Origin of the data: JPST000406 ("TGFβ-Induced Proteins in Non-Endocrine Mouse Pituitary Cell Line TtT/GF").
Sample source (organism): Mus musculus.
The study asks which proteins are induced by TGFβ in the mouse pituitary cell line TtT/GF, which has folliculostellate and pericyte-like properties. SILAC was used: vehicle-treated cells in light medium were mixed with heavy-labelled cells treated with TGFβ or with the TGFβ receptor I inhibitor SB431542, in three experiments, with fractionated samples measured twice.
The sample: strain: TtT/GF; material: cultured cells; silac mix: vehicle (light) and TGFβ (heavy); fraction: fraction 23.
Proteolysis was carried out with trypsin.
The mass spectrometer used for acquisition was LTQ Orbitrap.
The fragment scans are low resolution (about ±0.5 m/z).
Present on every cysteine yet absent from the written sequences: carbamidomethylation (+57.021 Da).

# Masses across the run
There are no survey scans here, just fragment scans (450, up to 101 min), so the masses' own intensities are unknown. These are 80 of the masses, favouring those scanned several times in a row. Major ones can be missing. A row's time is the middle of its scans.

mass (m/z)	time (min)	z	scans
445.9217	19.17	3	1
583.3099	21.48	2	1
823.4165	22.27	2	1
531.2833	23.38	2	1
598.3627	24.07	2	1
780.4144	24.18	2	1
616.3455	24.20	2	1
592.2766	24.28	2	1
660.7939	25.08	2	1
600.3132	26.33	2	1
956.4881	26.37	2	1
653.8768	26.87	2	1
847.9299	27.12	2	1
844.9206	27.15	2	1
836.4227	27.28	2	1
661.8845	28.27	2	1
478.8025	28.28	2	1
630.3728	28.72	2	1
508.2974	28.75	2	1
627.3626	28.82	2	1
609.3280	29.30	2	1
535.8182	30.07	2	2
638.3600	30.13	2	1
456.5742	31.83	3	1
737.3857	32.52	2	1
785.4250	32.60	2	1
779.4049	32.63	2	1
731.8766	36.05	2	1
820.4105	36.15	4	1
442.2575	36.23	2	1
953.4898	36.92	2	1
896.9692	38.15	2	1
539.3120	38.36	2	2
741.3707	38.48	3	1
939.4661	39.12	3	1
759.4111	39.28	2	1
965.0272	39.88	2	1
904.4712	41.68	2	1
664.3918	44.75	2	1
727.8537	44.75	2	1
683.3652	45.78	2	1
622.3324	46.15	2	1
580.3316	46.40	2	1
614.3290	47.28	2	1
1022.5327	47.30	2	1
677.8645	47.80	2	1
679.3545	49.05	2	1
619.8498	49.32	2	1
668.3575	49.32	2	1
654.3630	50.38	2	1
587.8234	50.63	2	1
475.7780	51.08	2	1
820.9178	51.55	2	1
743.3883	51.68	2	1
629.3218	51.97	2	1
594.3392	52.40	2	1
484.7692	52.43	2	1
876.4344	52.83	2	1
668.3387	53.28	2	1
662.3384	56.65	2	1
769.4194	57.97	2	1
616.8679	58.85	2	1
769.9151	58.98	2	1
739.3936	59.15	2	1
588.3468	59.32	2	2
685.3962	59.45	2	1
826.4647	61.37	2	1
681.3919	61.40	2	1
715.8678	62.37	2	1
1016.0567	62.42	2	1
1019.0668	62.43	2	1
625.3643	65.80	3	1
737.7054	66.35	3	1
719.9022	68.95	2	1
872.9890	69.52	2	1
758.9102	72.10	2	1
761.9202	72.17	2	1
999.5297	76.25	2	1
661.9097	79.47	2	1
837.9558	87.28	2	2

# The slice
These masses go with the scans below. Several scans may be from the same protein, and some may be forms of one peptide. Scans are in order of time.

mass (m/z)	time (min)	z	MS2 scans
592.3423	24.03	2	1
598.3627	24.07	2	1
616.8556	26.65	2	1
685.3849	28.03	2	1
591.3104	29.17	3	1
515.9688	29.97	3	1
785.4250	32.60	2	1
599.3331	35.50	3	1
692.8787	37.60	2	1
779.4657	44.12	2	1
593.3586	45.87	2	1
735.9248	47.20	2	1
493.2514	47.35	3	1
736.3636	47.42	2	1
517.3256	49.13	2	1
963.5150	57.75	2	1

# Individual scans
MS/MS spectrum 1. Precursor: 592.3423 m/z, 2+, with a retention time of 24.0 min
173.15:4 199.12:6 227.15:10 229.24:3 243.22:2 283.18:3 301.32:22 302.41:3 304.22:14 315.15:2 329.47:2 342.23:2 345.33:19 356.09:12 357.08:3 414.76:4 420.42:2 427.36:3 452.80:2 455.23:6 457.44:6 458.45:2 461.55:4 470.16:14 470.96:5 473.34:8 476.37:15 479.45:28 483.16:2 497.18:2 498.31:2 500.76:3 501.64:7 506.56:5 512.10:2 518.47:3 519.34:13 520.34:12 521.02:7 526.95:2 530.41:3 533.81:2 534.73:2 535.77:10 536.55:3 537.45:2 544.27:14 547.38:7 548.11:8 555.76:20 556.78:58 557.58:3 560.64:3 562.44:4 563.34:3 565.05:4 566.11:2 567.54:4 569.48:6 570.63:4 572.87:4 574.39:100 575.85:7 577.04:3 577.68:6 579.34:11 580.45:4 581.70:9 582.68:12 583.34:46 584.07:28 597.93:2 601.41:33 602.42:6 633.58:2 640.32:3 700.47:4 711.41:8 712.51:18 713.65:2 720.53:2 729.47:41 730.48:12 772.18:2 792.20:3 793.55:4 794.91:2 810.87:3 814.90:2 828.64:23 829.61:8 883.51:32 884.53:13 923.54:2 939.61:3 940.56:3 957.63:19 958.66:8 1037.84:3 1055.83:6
Hits:
1) LLEVQGSRPGK, probability 0.99
Matched peaks:
- y3, 301.32
- y4, 457.44
- y5, 544.27
- y6, 601.41
- y7, 729.47
- y8, 828.64
- y9, 957.63
- y9++, 479.45
- y10++, 535.77
- b2, 227.15
- b3, 356.09
- b4, 455.23
- b6, 640.32
- b8, 883.51
- b10++, 519.34
- y7-H2O, 711.41
- y7-NH3, 712.51
- y9-H2O, 939.61
- y9-NH3, 940.56
- a4, 427.36
- b3 iso1, 357.08
- y4 iso1, 458.45
- y6 iso1, 602.42
- y7-NH3 iso1, 713.65
- y7 iso1, 730.48
- y8 iso1, 829.61
- b8 iso1, 884.53
- y9 iso1, 958.66

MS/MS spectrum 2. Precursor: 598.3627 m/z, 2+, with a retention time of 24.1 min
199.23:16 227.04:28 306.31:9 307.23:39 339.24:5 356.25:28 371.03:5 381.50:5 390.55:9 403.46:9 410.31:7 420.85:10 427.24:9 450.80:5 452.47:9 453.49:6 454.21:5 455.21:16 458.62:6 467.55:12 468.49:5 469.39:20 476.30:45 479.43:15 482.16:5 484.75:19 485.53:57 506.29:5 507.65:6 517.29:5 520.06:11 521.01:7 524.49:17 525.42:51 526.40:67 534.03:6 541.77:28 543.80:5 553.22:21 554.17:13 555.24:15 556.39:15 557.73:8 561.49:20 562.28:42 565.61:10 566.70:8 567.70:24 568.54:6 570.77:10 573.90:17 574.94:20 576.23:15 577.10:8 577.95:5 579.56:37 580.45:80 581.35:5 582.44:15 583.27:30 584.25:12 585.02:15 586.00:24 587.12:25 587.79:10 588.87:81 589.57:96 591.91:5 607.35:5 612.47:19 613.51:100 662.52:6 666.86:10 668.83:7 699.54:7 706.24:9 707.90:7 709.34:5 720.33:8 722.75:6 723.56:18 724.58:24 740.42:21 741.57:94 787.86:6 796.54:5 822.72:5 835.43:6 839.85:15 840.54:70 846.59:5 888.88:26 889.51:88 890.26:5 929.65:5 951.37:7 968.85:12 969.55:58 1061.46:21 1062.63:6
Relative to scan 1, the neutral mass is about 12.04 Da heavier. The peaks in common include scan 1's b3 and b4. Moved by the same mass: that scan's y4 to 469.39, y5 to 556.39, y6 to 613.51, y7 to 741.57, y8 to 840.54.
Hits:
1) LLEVQGSR(+6.02)PGK(+6.02), probability 0.99
Matched peaks:
- y3, 307.23
- y4, 469.39
- y5, 556.39
- y6, 613.51
- y7, 741.57
- y8, 840.54
- y8++, 420.85
- y9, 969.55
- y9++, 485.53
- b3, 356.25
- b4, 455.21
- b5, 583.27
- b8, 889.51
- b7-H2O, 709.34
- a2, 199.23
- a4, 427.24
- precursor-H2O++, 589.57
- b5 iso1, 584.25

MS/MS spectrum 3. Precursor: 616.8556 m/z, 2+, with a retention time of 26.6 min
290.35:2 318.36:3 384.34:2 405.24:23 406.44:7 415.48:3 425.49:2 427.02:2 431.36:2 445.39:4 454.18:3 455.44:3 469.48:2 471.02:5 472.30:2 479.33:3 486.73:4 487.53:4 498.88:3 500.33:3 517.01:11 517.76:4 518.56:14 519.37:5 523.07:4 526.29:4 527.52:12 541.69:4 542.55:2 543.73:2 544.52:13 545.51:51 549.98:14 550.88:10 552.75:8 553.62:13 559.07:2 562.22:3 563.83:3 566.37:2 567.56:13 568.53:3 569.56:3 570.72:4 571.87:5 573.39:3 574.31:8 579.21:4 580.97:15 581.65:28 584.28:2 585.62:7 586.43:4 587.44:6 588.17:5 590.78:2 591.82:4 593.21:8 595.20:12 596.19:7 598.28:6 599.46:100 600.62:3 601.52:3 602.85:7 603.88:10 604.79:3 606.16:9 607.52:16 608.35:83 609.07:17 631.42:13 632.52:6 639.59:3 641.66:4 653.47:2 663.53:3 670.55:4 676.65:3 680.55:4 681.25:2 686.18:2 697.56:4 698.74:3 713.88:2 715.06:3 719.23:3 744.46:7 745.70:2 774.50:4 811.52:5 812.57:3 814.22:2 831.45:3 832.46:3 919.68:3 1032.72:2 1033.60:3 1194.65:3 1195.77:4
Hits:
1) VTNSSIIISHR(+6.02), probability 0.99
Matched peaks:
- y2, 318.36
- y3, 405.24
- y4, 518.56
- y5, 631.42
- y6, 744.46
- y7, 831.45
- y9++, 517.01
- y10++, 567.56
- y4-H2O, 500.33
- b5-NH3, 472.30
- b6-H2O, 584.28
- b8-NH3, 811.52
- precursor-H2O++, 608.35
- y4 iso1, 519.37
- y5 iso1, 632.52
- b8-NH3 iso1, 812.57

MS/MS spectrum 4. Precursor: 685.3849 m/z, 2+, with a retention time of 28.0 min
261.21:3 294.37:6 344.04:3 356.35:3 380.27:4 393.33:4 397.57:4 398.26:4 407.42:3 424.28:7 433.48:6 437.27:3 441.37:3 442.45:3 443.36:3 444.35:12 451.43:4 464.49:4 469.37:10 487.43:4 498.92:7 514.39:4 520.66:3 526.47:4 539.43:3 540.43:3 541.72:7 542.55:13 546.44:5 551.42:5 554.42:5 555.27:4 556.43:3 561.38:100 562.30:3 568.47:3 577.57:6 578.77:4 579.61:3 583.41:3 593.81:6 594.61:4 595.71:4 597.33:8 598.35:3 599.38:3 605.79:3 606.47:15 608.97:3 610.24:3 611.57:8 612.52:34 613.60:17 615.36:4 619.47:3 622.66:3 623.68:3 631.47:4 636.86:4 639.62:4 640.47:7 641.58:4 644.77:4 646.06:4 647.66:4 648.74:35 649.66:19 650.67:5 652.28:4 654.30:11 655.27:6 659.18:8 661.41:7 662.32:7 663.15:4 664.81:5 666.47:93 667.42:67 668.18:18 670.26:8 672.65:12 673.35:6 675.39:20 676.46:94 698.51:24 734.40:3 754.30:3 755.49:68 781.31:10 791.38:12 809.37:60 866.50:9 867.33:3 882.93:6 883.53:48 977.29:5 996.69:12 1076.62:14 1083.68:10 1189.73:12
Hits:
1) ASGASLQGHPAVLR(+6.02), probability 0.99
Matched peaks:
- y2, 294.37
- y3, 393.33
- y4, 464.49
- y5, 561.38
- y6, 698.51
- y7, 755.49
- y8, 883.53
- y9, 996.69
- y10, 1083.68
- y10++, 542.55
- y12++, 606.47
- b6, 487.43
- b7, 615.36
- b9, 809.37
- b12, 1076.62
- b13, 1189.73
- y8-NH3, 866.50
- b6-H2O, 469.37
- b7-H2O, 597.33
- b8-H2O, 654.30
- b9-H2O, 791.38
- precursor-H2O++, 676.46
- y5 iso1, 562.30
- y8-NH3 iso1, 867.33

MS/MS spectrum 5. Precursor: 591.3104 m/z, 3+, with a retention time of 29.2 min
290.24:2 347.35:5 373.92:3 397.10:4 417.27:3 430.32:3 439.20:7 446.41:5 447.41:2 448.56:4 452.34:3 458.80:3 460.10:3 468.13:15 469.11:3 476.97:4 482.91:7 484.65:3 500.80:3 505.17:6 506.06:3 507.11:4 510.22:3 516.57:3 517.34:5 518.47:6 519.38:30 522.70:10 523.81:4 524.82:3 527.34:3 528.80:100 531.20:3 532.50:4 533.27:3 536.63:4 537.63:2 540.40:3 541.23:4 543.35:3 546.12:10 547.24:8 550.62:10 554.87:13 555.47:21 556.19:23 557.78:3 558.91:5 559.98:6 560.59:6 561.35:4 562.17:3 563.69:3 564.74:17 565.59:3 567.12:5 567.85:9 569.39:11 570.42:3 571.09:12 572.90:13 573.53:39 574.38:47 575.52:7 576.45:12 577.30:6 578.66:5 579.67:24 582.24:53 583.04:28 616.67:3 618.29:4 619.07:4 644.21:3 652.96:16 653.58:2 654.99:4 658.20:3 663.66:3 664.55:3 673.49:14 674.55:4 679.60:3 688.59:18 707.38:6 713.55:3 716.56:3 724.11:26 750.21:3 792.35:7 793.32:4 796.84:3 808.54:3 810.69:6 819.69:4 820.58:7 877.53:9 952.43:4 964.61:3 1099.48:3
Hits:
1) TSHAAPAATSGFVGAVGHK(+6.02), probability 0.99
Matched peaks:
- y2, 290.24
- y3, 347.35
- y4, 446.41
- y5, 517.34
- y6, 574.38
- y7, 673.49
- y8, 820.58
- y9, 877.53
- y10, 964.61
- y14++, 652.96
- y15++, 688.59
- y16++, 724.11
- y17+++, 528.80
- b5, 468.13
- b8, 707.38
- b9, 808.54
- b11, 952.43
- b12, 1099.48
- b12++, 550.62
- b5 iso1, 469.11
- y6 iso1, 575.52
- y7 iso1, 674.55

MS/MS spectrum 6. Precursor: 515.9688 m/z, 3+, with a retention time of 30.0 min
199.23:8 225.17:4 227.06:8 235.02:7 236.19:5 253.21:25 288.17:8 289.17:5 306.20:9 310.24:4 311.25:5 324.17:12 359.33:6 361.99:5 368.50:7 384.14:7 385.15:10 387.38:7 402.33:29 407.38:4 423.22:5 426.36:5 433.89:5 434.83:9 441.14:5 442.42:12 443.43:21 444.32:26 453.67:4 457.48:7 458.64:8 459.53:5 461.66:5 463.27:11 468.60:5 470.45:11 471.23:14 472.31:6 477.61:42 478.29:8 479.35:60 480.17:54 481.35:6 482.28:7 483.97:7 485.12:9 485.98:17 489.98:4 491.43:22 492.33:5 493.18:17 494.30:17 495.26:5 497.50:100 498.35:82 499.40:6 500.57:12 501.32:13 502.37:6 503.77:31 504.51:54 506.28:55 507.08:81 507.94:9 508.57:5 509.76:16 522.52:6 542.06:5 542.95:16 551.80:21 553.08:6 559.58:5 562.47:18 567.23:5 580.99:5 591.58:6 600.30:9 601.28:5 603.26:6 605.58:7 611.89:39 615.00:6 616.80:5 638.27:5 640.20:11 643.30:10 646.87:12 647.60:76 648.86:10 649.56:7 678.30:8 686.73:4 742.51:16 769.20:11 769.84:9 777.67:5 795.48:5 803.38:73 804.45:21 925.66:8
Hits:
1) DHAVVVGVYR(+6.02)PPPK(+6.02), probability 0.99
Matched peaks:
- y4, 444.32
- y7++, 434.83
- y8, 925.66
- y8++, 463.27
- y10++, 562.47
- y11++, 611.89
- y12++, 647.60
- y13+++, 477.61
- b2, 253.21
- b3, 324.17
- b4, 423.22
- b7, 678.30
- b9++, 471.23
- b10++, 551.80
- b11++, 600.30
- b12++, 648.86
- b3-H2O, 306.20
- b10-H2O++, 542.95
- a2, 225.17

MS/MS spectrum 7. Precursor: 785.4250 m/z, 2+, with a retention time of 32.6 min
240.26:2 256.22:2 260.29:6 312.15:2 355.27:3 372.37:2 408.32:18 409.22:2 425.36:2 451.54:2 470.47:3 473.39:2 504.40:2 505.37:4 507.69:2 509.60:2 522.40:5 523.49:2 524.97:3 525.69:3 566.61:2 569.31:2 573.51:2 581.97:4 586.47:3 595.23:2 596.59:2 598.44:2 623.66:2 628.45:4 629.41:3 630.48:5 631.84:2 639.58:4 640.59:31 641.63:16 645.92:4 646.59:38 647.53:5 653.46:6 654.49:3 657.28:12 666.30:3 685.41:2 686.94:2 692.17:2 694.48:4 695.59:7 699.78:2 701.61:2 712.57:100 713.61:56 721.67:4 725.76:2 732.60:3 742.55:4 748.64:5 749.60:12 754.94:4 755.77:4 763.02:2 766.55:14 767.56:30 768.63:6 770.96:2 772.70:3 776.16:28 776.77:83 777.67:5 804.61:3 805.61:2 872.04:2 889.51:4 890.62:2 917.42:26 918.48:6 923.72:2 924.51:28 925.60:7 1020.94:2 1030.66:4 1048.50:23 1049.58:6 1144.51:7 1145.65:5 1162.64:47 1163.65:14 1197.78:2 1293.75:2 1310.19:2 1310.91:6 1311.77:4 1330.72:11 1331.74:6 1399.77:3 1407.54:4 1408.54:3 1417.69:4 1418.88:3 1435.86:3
Hits:
1) R(+6.02)PISADSAIMNPASK(+6.02), probability 0.99
Matched peaks:
- y2, 240.26
- y4, 408.32
- y5, 522.40
- y6, 653.46
- y7, 766.55
- y9, 924.51
- b2, 260.29
- b6, 646.59
- b8, 804.61
- b9, 917.42
- b10, 1048.50
- b11, 1162.64
- b13, 1330.72
- b14, 1417.69
- y5-NH3, 505.37
- y7-NH3, 749.60
- y13-NH3, 1293.75
- b3-H2O, 355.27
- b6-H2O, 628.45
- b10-H2O, 1030.66
- b11-H2O, 1144.51
- b14-H2O, 1399.77
- precursor-H2O++, 776.77
- y4 iso1, 409.22
- y5 iso1, 523.49
- b6 iso1, 647.53
- y6 iso1, 654.49
- b8 iso1, 805.61
- b9 iso1, 918.48
- y9 iso1, 925.60
- b10 iso1, 1049.58
- b11 iso1, 1163.65
- b13 iso1, 1331.74
- b14 iso1, 1418.88

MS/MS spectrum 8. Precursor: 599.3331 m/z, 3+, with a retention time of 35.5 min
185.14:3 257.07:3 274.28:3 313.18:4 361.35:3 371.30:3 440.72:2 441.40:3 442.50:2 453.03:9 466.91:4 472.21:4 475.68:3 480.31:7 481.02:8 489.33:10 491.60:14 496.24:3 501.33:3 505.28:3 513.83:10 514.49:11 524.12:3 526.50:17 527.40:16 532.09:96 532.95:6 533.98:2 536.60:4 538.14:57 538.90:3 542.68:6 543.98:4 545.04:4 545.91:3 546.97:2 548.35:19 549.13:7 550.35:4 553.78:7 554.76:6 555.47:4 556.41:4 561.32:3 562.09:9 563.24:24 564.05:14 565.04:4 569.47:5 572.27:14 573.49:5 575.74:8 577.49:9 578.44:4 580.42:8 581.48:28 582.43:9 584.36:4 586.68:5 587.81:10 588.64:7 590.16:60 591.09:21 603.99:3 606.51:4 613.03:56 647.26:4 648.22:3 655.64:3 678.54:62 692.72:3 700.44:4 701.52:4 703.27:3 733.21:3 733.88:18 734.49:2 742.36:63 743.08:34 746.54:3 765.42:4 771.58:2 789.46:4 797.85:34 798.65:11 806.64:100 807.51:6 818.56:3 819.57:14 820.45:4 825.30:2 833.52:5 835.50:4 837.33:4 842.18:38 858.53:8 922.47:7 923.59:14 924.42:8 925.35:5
Hits:
1) LAQQMENR(+6.02)PSVQAALK(+6.02), probability 0.99
Matched peaks:
- y8, 819.57
- y9++, 491.60
- y10++, 548.35
- y11++, 613.03
- y12++, 678.54
- y13++, 742.36
- y14++, 806.64
- y15++, 842.18
- b2, 185.14
- b3, 313.18
- b5, 572.27
- b8++, 489.33
- b10++, 581.48
- b9++ or y14+++, 538.14
- y8 iso1, 820.45

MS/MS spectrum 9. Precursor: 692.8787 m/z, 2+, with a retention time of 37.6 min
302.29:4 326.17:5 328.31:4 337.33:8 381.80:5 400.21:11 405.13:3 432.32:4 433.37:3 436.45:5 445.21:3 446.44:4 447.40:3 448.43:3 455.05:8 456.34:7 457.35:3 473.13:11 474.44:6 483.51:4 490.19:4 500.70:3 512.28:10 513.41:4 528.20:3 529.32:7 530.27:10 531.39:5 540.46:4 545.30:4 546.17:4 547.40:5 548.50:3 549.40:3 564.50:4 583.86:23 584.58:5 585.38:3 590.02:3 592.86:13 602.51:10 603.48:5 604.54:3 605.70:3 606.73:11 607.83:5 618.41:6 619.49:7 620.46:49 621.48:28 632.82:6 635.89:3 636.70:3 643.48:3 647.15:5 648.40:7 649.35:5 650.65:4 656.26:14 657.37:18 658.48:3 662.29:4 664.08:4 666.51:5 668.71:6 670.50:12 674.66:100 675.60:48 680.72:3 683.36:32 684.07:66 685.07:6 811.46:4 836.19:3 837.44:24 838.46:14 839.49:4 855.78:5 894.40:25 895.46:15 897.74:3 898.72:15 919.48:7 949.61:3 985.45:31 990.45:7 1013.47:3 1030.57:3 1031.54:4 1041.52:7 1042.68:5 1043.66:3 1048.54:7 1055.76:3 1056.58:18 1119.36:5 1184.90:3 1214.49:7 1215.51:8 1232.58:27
Hits:
1) VTQASSNNFVAIK(+6.02), probability 0.99
Matched peaks:
- y3, 337.33
- y4, 436.45
- y7, 811.46
- y8, 898.72
- y9, 985.45
- y10, 1056.58
- y11++, 592.86
- b4, 400.21
- b10, 1048.54
- b12, 1232.58
- y11-H2O++, 583.86
- b7-H2O, 670.50
- b10-H2O, 1030.57
- b10-NH3, 1031.54
- b12-NH3, 1215.51
- precursor-H2O++, 684.07

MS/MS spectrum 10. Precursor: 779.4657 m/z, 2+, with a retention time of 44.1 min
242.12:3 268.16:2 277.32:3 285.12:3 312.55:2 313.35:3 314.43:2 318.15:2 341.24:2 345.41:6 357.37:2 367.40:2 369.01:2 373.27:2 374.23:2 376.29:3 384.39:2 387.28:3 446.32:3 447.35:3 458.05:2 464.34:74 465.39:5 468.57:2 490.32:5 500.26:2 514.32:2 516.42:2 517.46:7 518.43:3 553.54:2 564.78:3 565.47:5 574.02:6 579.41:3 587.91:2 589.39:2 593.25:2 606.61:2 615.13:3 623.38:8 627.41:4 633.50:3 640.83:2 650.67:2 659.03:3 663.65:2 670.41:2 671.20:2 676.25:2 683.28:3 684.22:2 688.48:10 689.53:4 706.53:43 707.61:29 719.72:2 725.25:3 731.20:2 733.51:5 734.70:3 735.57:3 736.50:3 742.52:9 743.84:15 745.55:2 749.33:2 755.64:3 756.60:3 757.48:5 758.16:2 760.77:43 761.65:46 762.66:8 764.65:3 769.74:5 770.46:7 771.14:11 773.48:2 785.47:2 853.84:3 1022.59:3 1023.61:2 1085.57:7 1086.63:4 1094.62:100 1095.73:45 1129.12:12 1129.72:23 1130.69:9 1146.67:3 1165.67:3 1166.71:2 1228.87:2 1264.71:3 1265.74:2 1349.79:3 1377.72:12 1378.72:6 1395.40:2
Hits:
1) AAVAVPNR(+6.02)PPDAVLR(+6.02), probability 0.99
Matched peaks:
- y4, 464.34
- y5, 579.41
- y10, 1146.67
- y14++, 743.84
- b3, 242.12
- b4, 313.35
- b7, 623.38
- b8, 785.47
- b11, 1094.62
- b12, 1165.67
- b13, 1264.71
- b14, 1377.72
- y3-NH3, 376.29
- y4-H2O, 446.32
- y10-NH3, 1129.72
- a4, 285.12
- y4 iso1, 465.39
- b11 iso1, 1095.73
- y10-NH3 iso1, 1130.69
- b12 iso1, 1166.71
- b13 iso1, 1265.74
- b14 iso1, 1378.72

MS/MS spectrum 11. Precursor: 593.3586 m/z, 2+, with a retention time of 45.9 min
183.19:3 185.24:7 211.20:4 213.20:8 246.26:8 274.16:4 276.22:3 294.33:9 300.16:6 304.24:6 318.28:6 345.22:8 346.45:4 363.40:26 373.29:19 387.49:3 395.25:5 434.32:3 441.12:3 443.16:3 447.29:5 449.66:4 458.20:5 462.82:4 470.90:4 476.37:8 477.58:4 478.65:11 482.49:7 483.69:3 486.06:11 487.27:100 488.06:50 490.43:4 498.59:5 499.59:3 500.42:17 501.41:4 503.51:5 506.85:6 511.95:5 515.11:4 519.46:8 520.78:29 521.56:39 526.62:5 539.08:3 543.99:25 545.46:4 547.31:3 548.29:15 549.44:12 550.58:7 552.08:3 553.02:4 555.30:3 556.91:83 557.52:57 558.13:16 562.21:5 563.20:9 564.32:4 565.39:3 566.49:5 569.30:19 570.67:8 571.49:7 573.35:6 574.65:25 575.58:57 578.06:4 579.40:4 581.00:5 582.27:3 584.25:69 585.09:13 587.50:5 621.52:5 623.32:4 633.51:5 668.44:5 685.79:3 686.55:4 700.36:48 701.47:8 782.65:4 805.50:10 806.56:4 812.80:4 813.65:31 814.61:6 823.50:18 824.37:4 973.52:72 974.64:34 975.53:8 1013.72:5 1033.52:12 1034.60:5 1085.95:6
Hits:
1) VICILSHPIK(+6.02), probability 0.99
Matched peaks:
- y3, 363.40
- y4, 500.42
- y5, 587.50
- y5++, 294.33
- y6, 700.36
- y7, 813.65
- y8, 973.52
- y8++, 487.27
- y9++, 543.99
- b2, 213.20
- b3, 373.29
- b4, 486.06
- b6, 686.55
- b7, 823.50
- b9, 1033.52
- y5-H2O, 569.30
- b6-H2O, 668.44
- b7-H2O, 805.50
- a2, 185.24
- precursor-H2O++, 584.25
- y4 iso1, 501.41
- y6 iso1, 701.47
- b7-H2O iso1, 806.56
- y7 iso1, 814.61
- b7 iso1, 824.37
- y8 iso1, 974.64
- b9 iso1, 1034.60

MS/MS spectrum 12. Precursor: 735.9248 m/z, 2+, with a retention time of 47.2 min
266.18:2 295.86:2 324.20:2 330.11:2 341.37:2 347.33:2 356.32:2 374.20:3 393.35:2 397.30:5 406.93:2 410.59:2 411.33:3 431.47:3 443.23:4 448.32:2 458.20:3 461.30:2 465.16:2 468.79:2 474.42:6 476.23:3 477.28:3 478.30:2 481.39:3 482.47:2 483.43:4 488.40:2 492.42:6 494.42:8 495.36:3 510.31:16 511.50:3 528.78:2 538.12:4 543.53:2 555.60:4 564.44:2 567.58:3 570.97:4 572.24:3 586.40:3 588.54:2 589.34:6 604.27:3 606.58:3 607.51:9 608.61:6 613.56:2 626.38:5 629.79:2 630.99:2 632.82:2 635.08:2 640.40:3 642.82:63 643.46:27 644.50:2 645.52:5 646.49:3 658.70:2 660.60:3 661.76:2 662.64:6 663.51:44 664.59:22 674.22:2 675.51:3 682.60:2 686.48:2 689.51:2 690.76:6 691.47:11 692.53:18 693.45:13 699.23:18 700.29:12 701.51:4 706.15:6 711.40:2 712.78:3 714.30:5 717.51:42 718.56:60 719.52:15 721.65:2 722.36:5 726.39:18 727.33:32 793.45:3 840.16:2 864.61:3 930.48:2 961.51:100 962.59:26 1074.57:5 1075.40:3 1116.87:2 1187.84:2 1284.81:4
Hits:
1) VSPLLPATHVTMAK(+6.02), probability 0.99
Matched peaks:
- y6, 692.53
- y7, 793.45
- y8, 864.61
- y9, 961.51
- y10, 1074.57
- y11, 1187.84
- y12, 1284.81
- y12++, 642.82
- b4, 397.30
- b5, 510.31
- b6, 607.51
- b5-H2O, 492.42
- b6-H2O, 589.34
- precursor-H2O++, 727.33
- b5 iso1, 511.50
- y9 iso1, 962.59
- y10 iso1, 1075.40

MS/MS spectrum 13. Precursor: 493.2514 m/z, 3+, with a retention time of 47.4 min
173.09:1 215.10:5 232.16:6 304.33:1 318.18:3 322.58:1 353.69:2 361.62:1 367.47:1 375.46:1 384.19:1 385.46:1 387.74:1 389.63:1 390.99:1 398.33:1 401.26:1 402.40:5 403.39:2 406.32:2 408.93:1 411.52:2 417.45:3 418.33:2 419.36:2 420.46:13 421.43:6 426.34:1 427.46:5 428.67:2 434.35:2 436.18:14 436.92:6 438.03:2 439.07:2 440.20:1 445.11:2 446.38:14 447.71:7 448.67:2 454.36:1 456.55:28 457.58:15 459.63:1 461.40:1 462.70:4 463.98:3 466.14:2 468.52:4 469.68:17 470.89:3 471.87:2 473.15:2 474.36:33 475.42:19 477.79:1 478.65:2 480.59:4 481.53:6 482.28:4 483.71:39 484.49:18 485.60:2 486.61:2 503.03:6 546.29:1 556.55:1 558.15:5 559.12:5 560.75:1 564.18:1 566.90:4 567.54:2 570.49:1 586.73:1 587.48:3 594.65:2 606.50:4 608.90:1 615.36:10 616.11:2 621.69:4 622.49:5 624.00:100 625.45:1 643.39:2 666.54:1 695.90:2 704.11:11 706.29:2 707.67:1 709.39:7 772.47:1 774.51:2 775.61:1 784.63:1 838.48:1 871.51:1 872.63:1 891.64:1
Hits:
1) ACNQLGQFLQHR(+6.02), probability 0.99
Matched peaks:
- y8++, 503.03
- y9++, 566.90
- y10++, 624.00
- y11++, 704.11
- y11+++, 469.68
- b2, 232.16
- b4, 474.36
- b5, 587.48
- y3 or y7++, 446.38

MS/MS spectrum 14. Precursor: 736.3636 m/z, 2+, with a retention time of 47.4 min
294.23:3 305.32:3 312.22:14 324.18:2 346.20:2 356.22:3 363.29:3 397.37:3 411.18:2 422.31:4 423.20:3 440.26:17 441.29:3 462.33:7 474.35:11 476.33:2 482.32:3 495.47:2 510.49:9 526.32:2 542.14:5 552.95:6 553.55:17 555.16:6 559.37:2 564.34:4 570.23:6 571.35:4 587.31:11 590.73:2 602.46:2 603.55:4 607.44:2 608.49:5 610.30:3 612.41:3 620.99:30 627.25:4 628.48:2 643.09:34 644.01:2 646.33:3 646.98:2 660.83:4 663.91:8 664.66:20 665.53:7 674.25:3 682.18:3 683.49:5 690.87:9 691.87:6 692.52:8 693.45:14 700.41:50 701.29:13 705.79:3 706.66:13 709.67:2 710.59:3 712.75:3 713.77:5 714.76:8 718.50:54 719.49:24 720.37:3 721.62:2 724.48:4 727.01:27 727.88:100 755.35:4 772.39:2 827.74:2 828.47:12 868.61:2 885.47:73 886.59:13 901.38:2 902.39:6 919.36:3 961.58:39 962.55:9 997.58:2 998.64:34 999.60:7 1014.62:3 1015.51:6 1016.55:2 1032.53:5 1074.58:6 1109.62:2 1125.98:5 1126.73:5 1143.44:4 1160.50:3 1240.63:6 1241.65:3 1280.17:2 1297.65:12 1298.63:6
Against scan 13, the neutral mass is about 6.02 Da lighter. The peaks in common include that scan's b4 and b5. Moved by the same mass, divided by the ion's charge: that scan's y10++ to 620.99.
Hits:
1) ACNQLGQFLQHR, probability 0.99
Matched peaks:
- y2, 312.22
- y3, 440.26
- y4, 553.55
- y5, 700.41
- y6, 828.47
- y7, 885.47
- y8, 998.64
- y9, 1126.73
- y10, 1240.63
- y10++, 620.99
- b3, 346.20
- b4, 474.35
- b5, 587.31
- b7, 772.39
- b8, 919.36
- b9, 1032.53
- b10, 1160.50
- b11, 1297.65
- y2-H2O, 294.23
- y3-H2O, 422.31
- y9-NH3, 1109.62
- b5-NH3, 570.23
- b6-NH3, 627.25
- b7-NH3, 755.35
- b8-H2O, 901.38
- b8-NH3, 902.39
- b9-NH3, 1015.51
- a5, 559.37
- y3 iso1, 441.29
- y5 iso1, 701.29
- y7 iso1, 886.59
- y8 iso1, 999.60
- b9-NH3 iso1, 1016.55
- y10 iso1, 1241.65
- b11 iso1, 1298.63

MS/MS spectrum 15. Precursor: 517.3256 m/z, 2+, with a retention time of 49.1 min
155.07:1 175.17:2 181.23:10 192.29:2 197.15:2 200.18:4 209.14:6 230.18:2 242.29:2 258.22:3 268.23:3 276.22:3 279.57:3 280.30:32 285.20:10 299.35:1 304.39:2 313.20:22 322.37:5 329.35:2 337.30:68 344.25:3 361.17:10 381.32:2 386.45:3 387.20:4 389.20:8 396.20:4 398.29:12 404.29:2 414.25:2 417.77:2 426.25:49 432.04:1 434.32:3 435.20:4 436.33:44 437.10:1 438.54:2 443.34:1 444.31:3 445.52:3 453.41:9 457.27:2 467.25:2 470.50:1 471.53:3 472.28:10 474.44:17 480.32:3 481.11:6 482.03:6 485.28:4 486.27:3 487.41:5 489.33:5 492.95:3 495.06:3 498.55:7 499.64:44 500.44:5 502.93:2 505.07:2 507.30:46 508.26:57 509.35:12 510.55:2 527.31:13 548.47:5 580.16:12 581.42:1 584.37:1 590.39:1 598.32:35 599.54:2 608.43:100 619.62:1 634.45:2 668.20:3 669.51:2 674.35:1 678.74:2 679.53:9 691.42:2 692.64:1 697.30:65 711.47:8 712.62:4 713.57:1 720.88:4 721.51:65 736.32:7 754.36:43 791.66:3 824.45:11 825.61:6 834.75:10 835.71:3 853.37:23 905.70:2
Hits:
1) GAALITAVGVR(+6.02), probability 0.99
Matched peaks:
- y1, 181.23
- y2, 280.30
- y3, 337.30
- y4, 436.33
- y5, 507.30
- y6, 608.43
- y7, 721.51
- y7++, 361.17
- y8, 834.75
- y9++, 453.41
- b3, 200.18
- b4, 313.20
- b5, 426.25
- b6, 527.31
- b7, 598.32
- b8, 697.30
- b9, 754.36
- b8-H2O, 679.53
- a4, 285.20
- a5, 398.29
- precursor-H2O++, 508.26
- y8 iso1, 835.71

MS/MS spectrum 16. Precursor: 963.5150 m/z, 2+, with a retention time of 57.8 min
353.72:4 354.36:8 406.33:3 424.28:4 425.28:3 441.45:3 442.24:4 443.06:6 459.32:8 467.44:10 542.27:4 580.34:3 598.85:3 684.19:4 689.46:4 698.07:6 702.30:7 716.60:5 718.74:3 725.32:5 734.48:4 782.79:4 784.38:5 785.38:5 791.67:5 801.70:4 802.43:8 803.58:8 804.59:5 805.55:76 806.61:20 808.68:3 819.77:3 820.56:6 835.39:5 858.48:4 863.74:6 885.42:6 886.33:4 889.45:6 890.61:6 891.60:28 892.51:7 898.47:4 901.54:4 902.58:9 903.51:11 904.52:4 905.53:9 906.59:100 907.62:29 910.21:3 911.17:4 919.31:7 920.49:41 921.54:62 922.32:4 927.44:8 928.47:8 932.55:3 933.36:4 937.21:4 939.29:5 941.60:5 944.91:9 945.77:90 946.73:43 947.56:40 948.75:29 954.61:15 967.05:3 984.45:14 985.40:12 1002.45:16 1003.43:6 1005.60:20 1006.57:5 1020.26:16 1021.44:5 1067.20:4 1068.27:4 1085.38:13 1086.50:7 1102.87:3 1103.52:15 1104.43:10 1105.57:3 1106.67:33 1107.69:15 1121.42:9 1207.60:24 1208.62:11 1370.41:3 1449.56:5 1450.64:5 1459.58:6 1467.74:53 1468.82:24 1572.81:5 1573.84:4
Hits:
1) LSGSNPYTTVTPQIINSK(+6.02), probability 0.99
Matched peaks:
- y3, 354.36
- y4, 467.44
- y5, 580.34
- y7, 805.55
- y8, 906.59
- y9, 1005.60
- y10, 1106.67
- y11, 1207.60
- y13, 1467.74
- b5, 459.32
- b8, 820.56
- b9, 921.54
- b10, 1020.26
- b11, 1121.42
- b15, 1572.81
- y8-NH3, 889.45
- b5-NH3, 442.24
- b7-NH3, 702.30
- b8-H2O, 802.43
- b9-H2O, 903.51
- b10-H2O, 1002.45
- b11-H2O, 1103.52
- precursor-H2O++, 954.61
- y7 iso1, 806.61
- y8 iso1, 907.62
- y9 iso1, 1006.57
- b10 iso1, 1021.44
- b11-H2O iso1, 1104.43
- y10 iso1, 1107.69
- y11 iso1, 1208.62
- y13 iso1, 1468.82
- b15 iso1, 1573.84

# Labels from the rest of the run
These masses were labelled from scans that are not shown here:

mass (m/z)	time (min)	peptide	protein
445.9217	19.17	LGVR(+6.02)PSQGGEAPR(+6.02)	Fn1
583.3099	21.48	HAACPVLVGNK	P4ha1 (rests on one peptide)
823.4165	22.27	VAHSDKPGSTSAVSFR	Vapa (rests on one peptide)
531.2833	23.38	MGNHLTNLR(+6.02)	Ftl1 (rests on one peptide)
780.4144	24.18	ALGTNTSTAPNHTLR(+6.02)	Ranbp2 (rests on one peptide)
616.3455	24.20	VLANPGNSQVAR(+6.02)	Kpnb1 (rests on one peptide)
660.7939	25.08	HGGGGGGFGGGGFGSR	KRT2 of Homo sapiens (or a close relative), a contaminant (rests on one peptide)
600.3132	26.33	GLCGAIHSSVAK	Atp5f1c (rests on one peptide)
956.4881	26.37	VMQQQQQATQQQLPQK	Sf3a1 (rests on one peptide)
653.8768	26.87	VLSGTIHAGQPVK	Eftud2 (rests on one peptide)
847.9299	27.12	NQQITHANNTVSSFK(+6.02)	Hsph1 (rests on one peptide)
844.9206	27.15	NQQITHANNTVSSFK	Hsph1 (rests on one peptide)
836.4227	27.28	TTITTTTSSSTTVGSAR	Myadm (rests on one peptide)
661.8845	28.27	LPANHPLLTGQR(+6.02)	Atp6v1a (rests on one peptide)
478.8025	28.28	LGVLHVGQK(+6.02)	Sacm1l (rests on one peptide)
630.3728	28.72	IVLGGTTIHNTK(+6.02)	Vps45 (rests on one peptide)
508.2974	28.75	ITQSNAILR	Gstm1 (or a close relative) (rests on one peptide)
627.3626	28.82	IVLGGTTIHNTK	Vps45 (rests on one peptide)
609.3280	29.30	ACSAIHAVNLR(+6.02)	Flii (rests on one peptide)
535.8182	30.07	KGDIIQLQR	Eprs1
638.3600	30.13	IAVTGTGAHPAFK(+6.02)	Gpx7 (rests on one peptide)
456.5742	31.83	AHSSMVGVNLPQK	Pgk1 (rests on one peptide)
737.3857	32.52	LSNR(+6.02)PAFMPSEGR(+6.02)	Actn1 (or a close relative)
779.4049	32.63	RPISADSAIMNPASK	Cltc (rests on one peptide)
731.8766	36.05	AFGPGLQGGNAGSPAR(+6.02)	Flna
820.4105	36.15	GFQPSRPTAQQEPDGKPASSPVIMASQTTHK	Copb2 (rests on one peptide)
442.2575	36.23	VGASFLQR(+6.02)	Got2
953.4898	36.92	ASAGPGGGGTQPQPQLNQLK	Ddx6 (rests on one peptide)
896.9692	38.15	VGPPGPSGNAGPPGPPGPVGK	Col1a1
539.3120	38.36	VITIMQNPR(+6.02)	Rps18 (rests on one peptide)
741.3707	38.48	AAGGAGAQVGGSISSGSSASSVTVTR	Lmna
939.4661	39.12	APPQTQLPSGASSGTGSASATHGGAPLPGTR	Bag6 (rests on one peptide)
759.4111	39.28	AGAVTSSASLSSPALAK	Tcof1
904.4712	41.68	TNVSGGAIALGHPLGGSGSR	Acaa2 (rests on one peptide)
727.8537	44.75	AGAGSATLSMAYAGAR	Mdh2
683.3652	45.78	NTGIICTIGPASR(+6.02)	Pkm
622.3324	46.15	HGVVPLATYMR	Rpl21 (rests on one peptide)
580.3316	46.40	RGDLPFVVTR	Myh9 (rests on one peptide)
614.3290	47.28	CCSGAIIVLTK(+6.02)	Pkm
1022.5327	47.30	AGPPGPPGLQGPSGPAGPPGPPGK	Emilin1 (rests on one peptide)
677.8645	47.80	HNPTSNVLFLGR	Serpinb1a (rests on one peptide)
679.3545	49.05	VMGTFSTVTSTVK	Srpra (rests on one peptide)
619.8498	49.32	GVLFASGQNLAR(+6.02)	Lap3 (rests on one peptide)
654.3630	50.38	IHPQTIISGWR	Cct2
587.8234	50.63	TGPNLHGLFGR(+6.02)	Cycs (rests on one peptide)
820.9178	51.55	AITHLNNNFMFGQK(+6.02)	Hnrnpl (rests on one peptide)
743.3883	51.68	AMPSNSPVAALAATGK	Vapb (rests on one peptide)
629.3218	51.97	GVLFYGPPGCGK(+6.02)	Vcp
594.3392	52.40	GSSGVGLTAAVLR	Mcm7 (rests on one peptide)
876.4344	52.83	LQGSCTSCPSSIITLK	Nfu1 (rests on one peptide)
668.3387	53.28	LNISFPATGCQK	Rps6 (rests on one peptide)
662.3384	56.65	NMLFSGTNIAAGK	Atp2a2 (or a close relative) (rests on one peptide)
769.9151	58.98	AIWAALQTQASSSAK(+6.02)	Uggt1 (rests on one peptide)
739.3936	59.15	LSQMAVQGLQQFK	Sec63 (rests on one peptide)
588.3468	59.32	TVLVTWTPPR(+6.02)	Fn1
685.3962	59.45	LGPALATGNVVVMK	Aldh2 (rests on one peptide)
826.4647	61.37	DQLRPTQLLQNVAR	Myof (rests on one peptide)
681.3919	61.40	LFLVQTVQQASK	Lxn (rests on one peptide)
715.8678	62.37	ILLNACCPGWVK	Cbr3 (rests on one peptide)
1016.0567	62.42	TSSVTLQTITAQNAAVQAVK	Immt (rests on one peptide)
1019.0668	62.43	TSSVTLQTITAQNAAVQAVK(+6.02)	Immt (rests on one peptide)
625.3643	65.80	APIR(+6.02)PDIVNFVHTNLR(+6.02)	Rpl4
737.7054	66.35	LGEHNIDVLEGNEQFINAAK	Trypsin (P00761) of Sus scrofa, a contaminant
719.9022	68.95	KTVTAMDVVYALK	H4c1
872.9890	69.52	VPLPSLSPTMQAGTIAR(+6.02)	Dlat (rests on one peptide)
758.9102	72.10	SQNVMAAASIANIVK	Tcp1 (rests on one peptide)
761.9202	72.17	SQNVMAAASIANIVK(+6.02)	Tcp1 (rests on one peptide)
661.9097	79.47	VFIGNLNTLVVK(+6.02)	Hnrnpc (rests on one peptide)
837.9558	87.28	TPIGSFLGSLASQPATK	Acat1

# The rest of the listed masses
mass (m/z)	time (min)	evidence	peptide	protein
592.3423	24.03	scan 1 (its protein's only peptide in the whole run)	LLEVQGSRPGK	Ppp1ca (rests on one peptide)
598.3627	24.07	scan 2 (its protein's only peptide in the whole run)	LLEVQGSR(+6.02)PGK(+6.02)	Ppp1ca (rests on one peptide)
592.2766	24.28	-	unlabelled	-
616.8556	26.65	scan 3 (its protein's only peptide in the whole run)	VTNSSIIISHR(+6.02)	Fbxo6 (rests on one peptide)
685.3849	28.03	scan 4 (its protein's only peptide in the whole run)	ASGASLQGHPAVLR(+6.02)	Ngdn (rests on one peptide)
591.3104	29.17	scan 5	TSHAAPAATSGFVGAVGHK(+6.02)	Hsd17b4
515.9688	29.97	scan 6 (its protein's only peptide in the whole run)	DHAVVVGVYR(+6.02)PPPK(+6.02)	Fbll1 (or a close relative) (rests on one peptide)
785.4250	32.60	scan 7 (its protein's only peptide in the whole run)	R(+6.02)PISADSAIMNPASK(+6.02)	Cltc (rests on one peptide)
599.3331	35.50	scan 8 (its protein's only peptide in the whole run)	LAQQMENR(+6.02)PSVQAALK(+6.02)	Chtop (rests on one peptide)
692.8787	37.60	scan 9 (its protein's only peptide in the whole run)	VTQASSNNFVAIK(+6.02)	Ubxn4 (rests on one peptide)
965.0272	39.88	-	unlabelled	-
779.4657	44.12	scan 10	AAVAVPNR(+6.02)PPDAVLR(+6.02)	Hsd17b4
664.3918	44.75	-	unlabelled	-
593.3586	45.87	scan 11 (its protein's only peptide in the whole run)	VICILSHPIK(+6.02)	Gdi2 (rests on one peptide)
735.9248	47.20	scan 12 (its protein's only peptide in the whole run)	VSPLLPATHVTMAK(+6.02)	Iars2 (rests on one peptide)
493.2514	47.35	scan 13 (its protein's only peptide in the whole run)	ACNQLGQFLQHR(+6.02)	Ap2a2 (or a close relative) (rests on one peptide)
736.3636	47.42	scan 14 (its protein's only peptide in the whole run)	ACNQLGQFLQHR	Ap2a2 (or a close relative) (rests on one peptide)
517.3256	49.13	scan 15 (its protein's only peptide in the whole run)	GAALITAVGVR(+6.02)	Hk1 (rests on one peptide)
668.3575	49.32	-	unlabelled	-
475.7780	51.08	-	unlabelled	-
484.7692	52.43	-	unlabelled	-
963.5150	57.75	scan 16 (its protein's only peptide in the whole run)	LSGSNPYTTVTPQIINSK(+6.02)	Actn4 (rests on one peptide)
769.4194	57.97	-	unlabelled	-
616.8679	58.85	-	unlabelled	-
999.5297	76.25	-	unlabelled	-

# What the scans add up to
- Scans 5 and 10: 2 peptides of Peroxisomal multifunctional enzyme type 2 (Hsd17b4, P51660). These scans cover residues 312-330 and 479-493 of its 735 residues.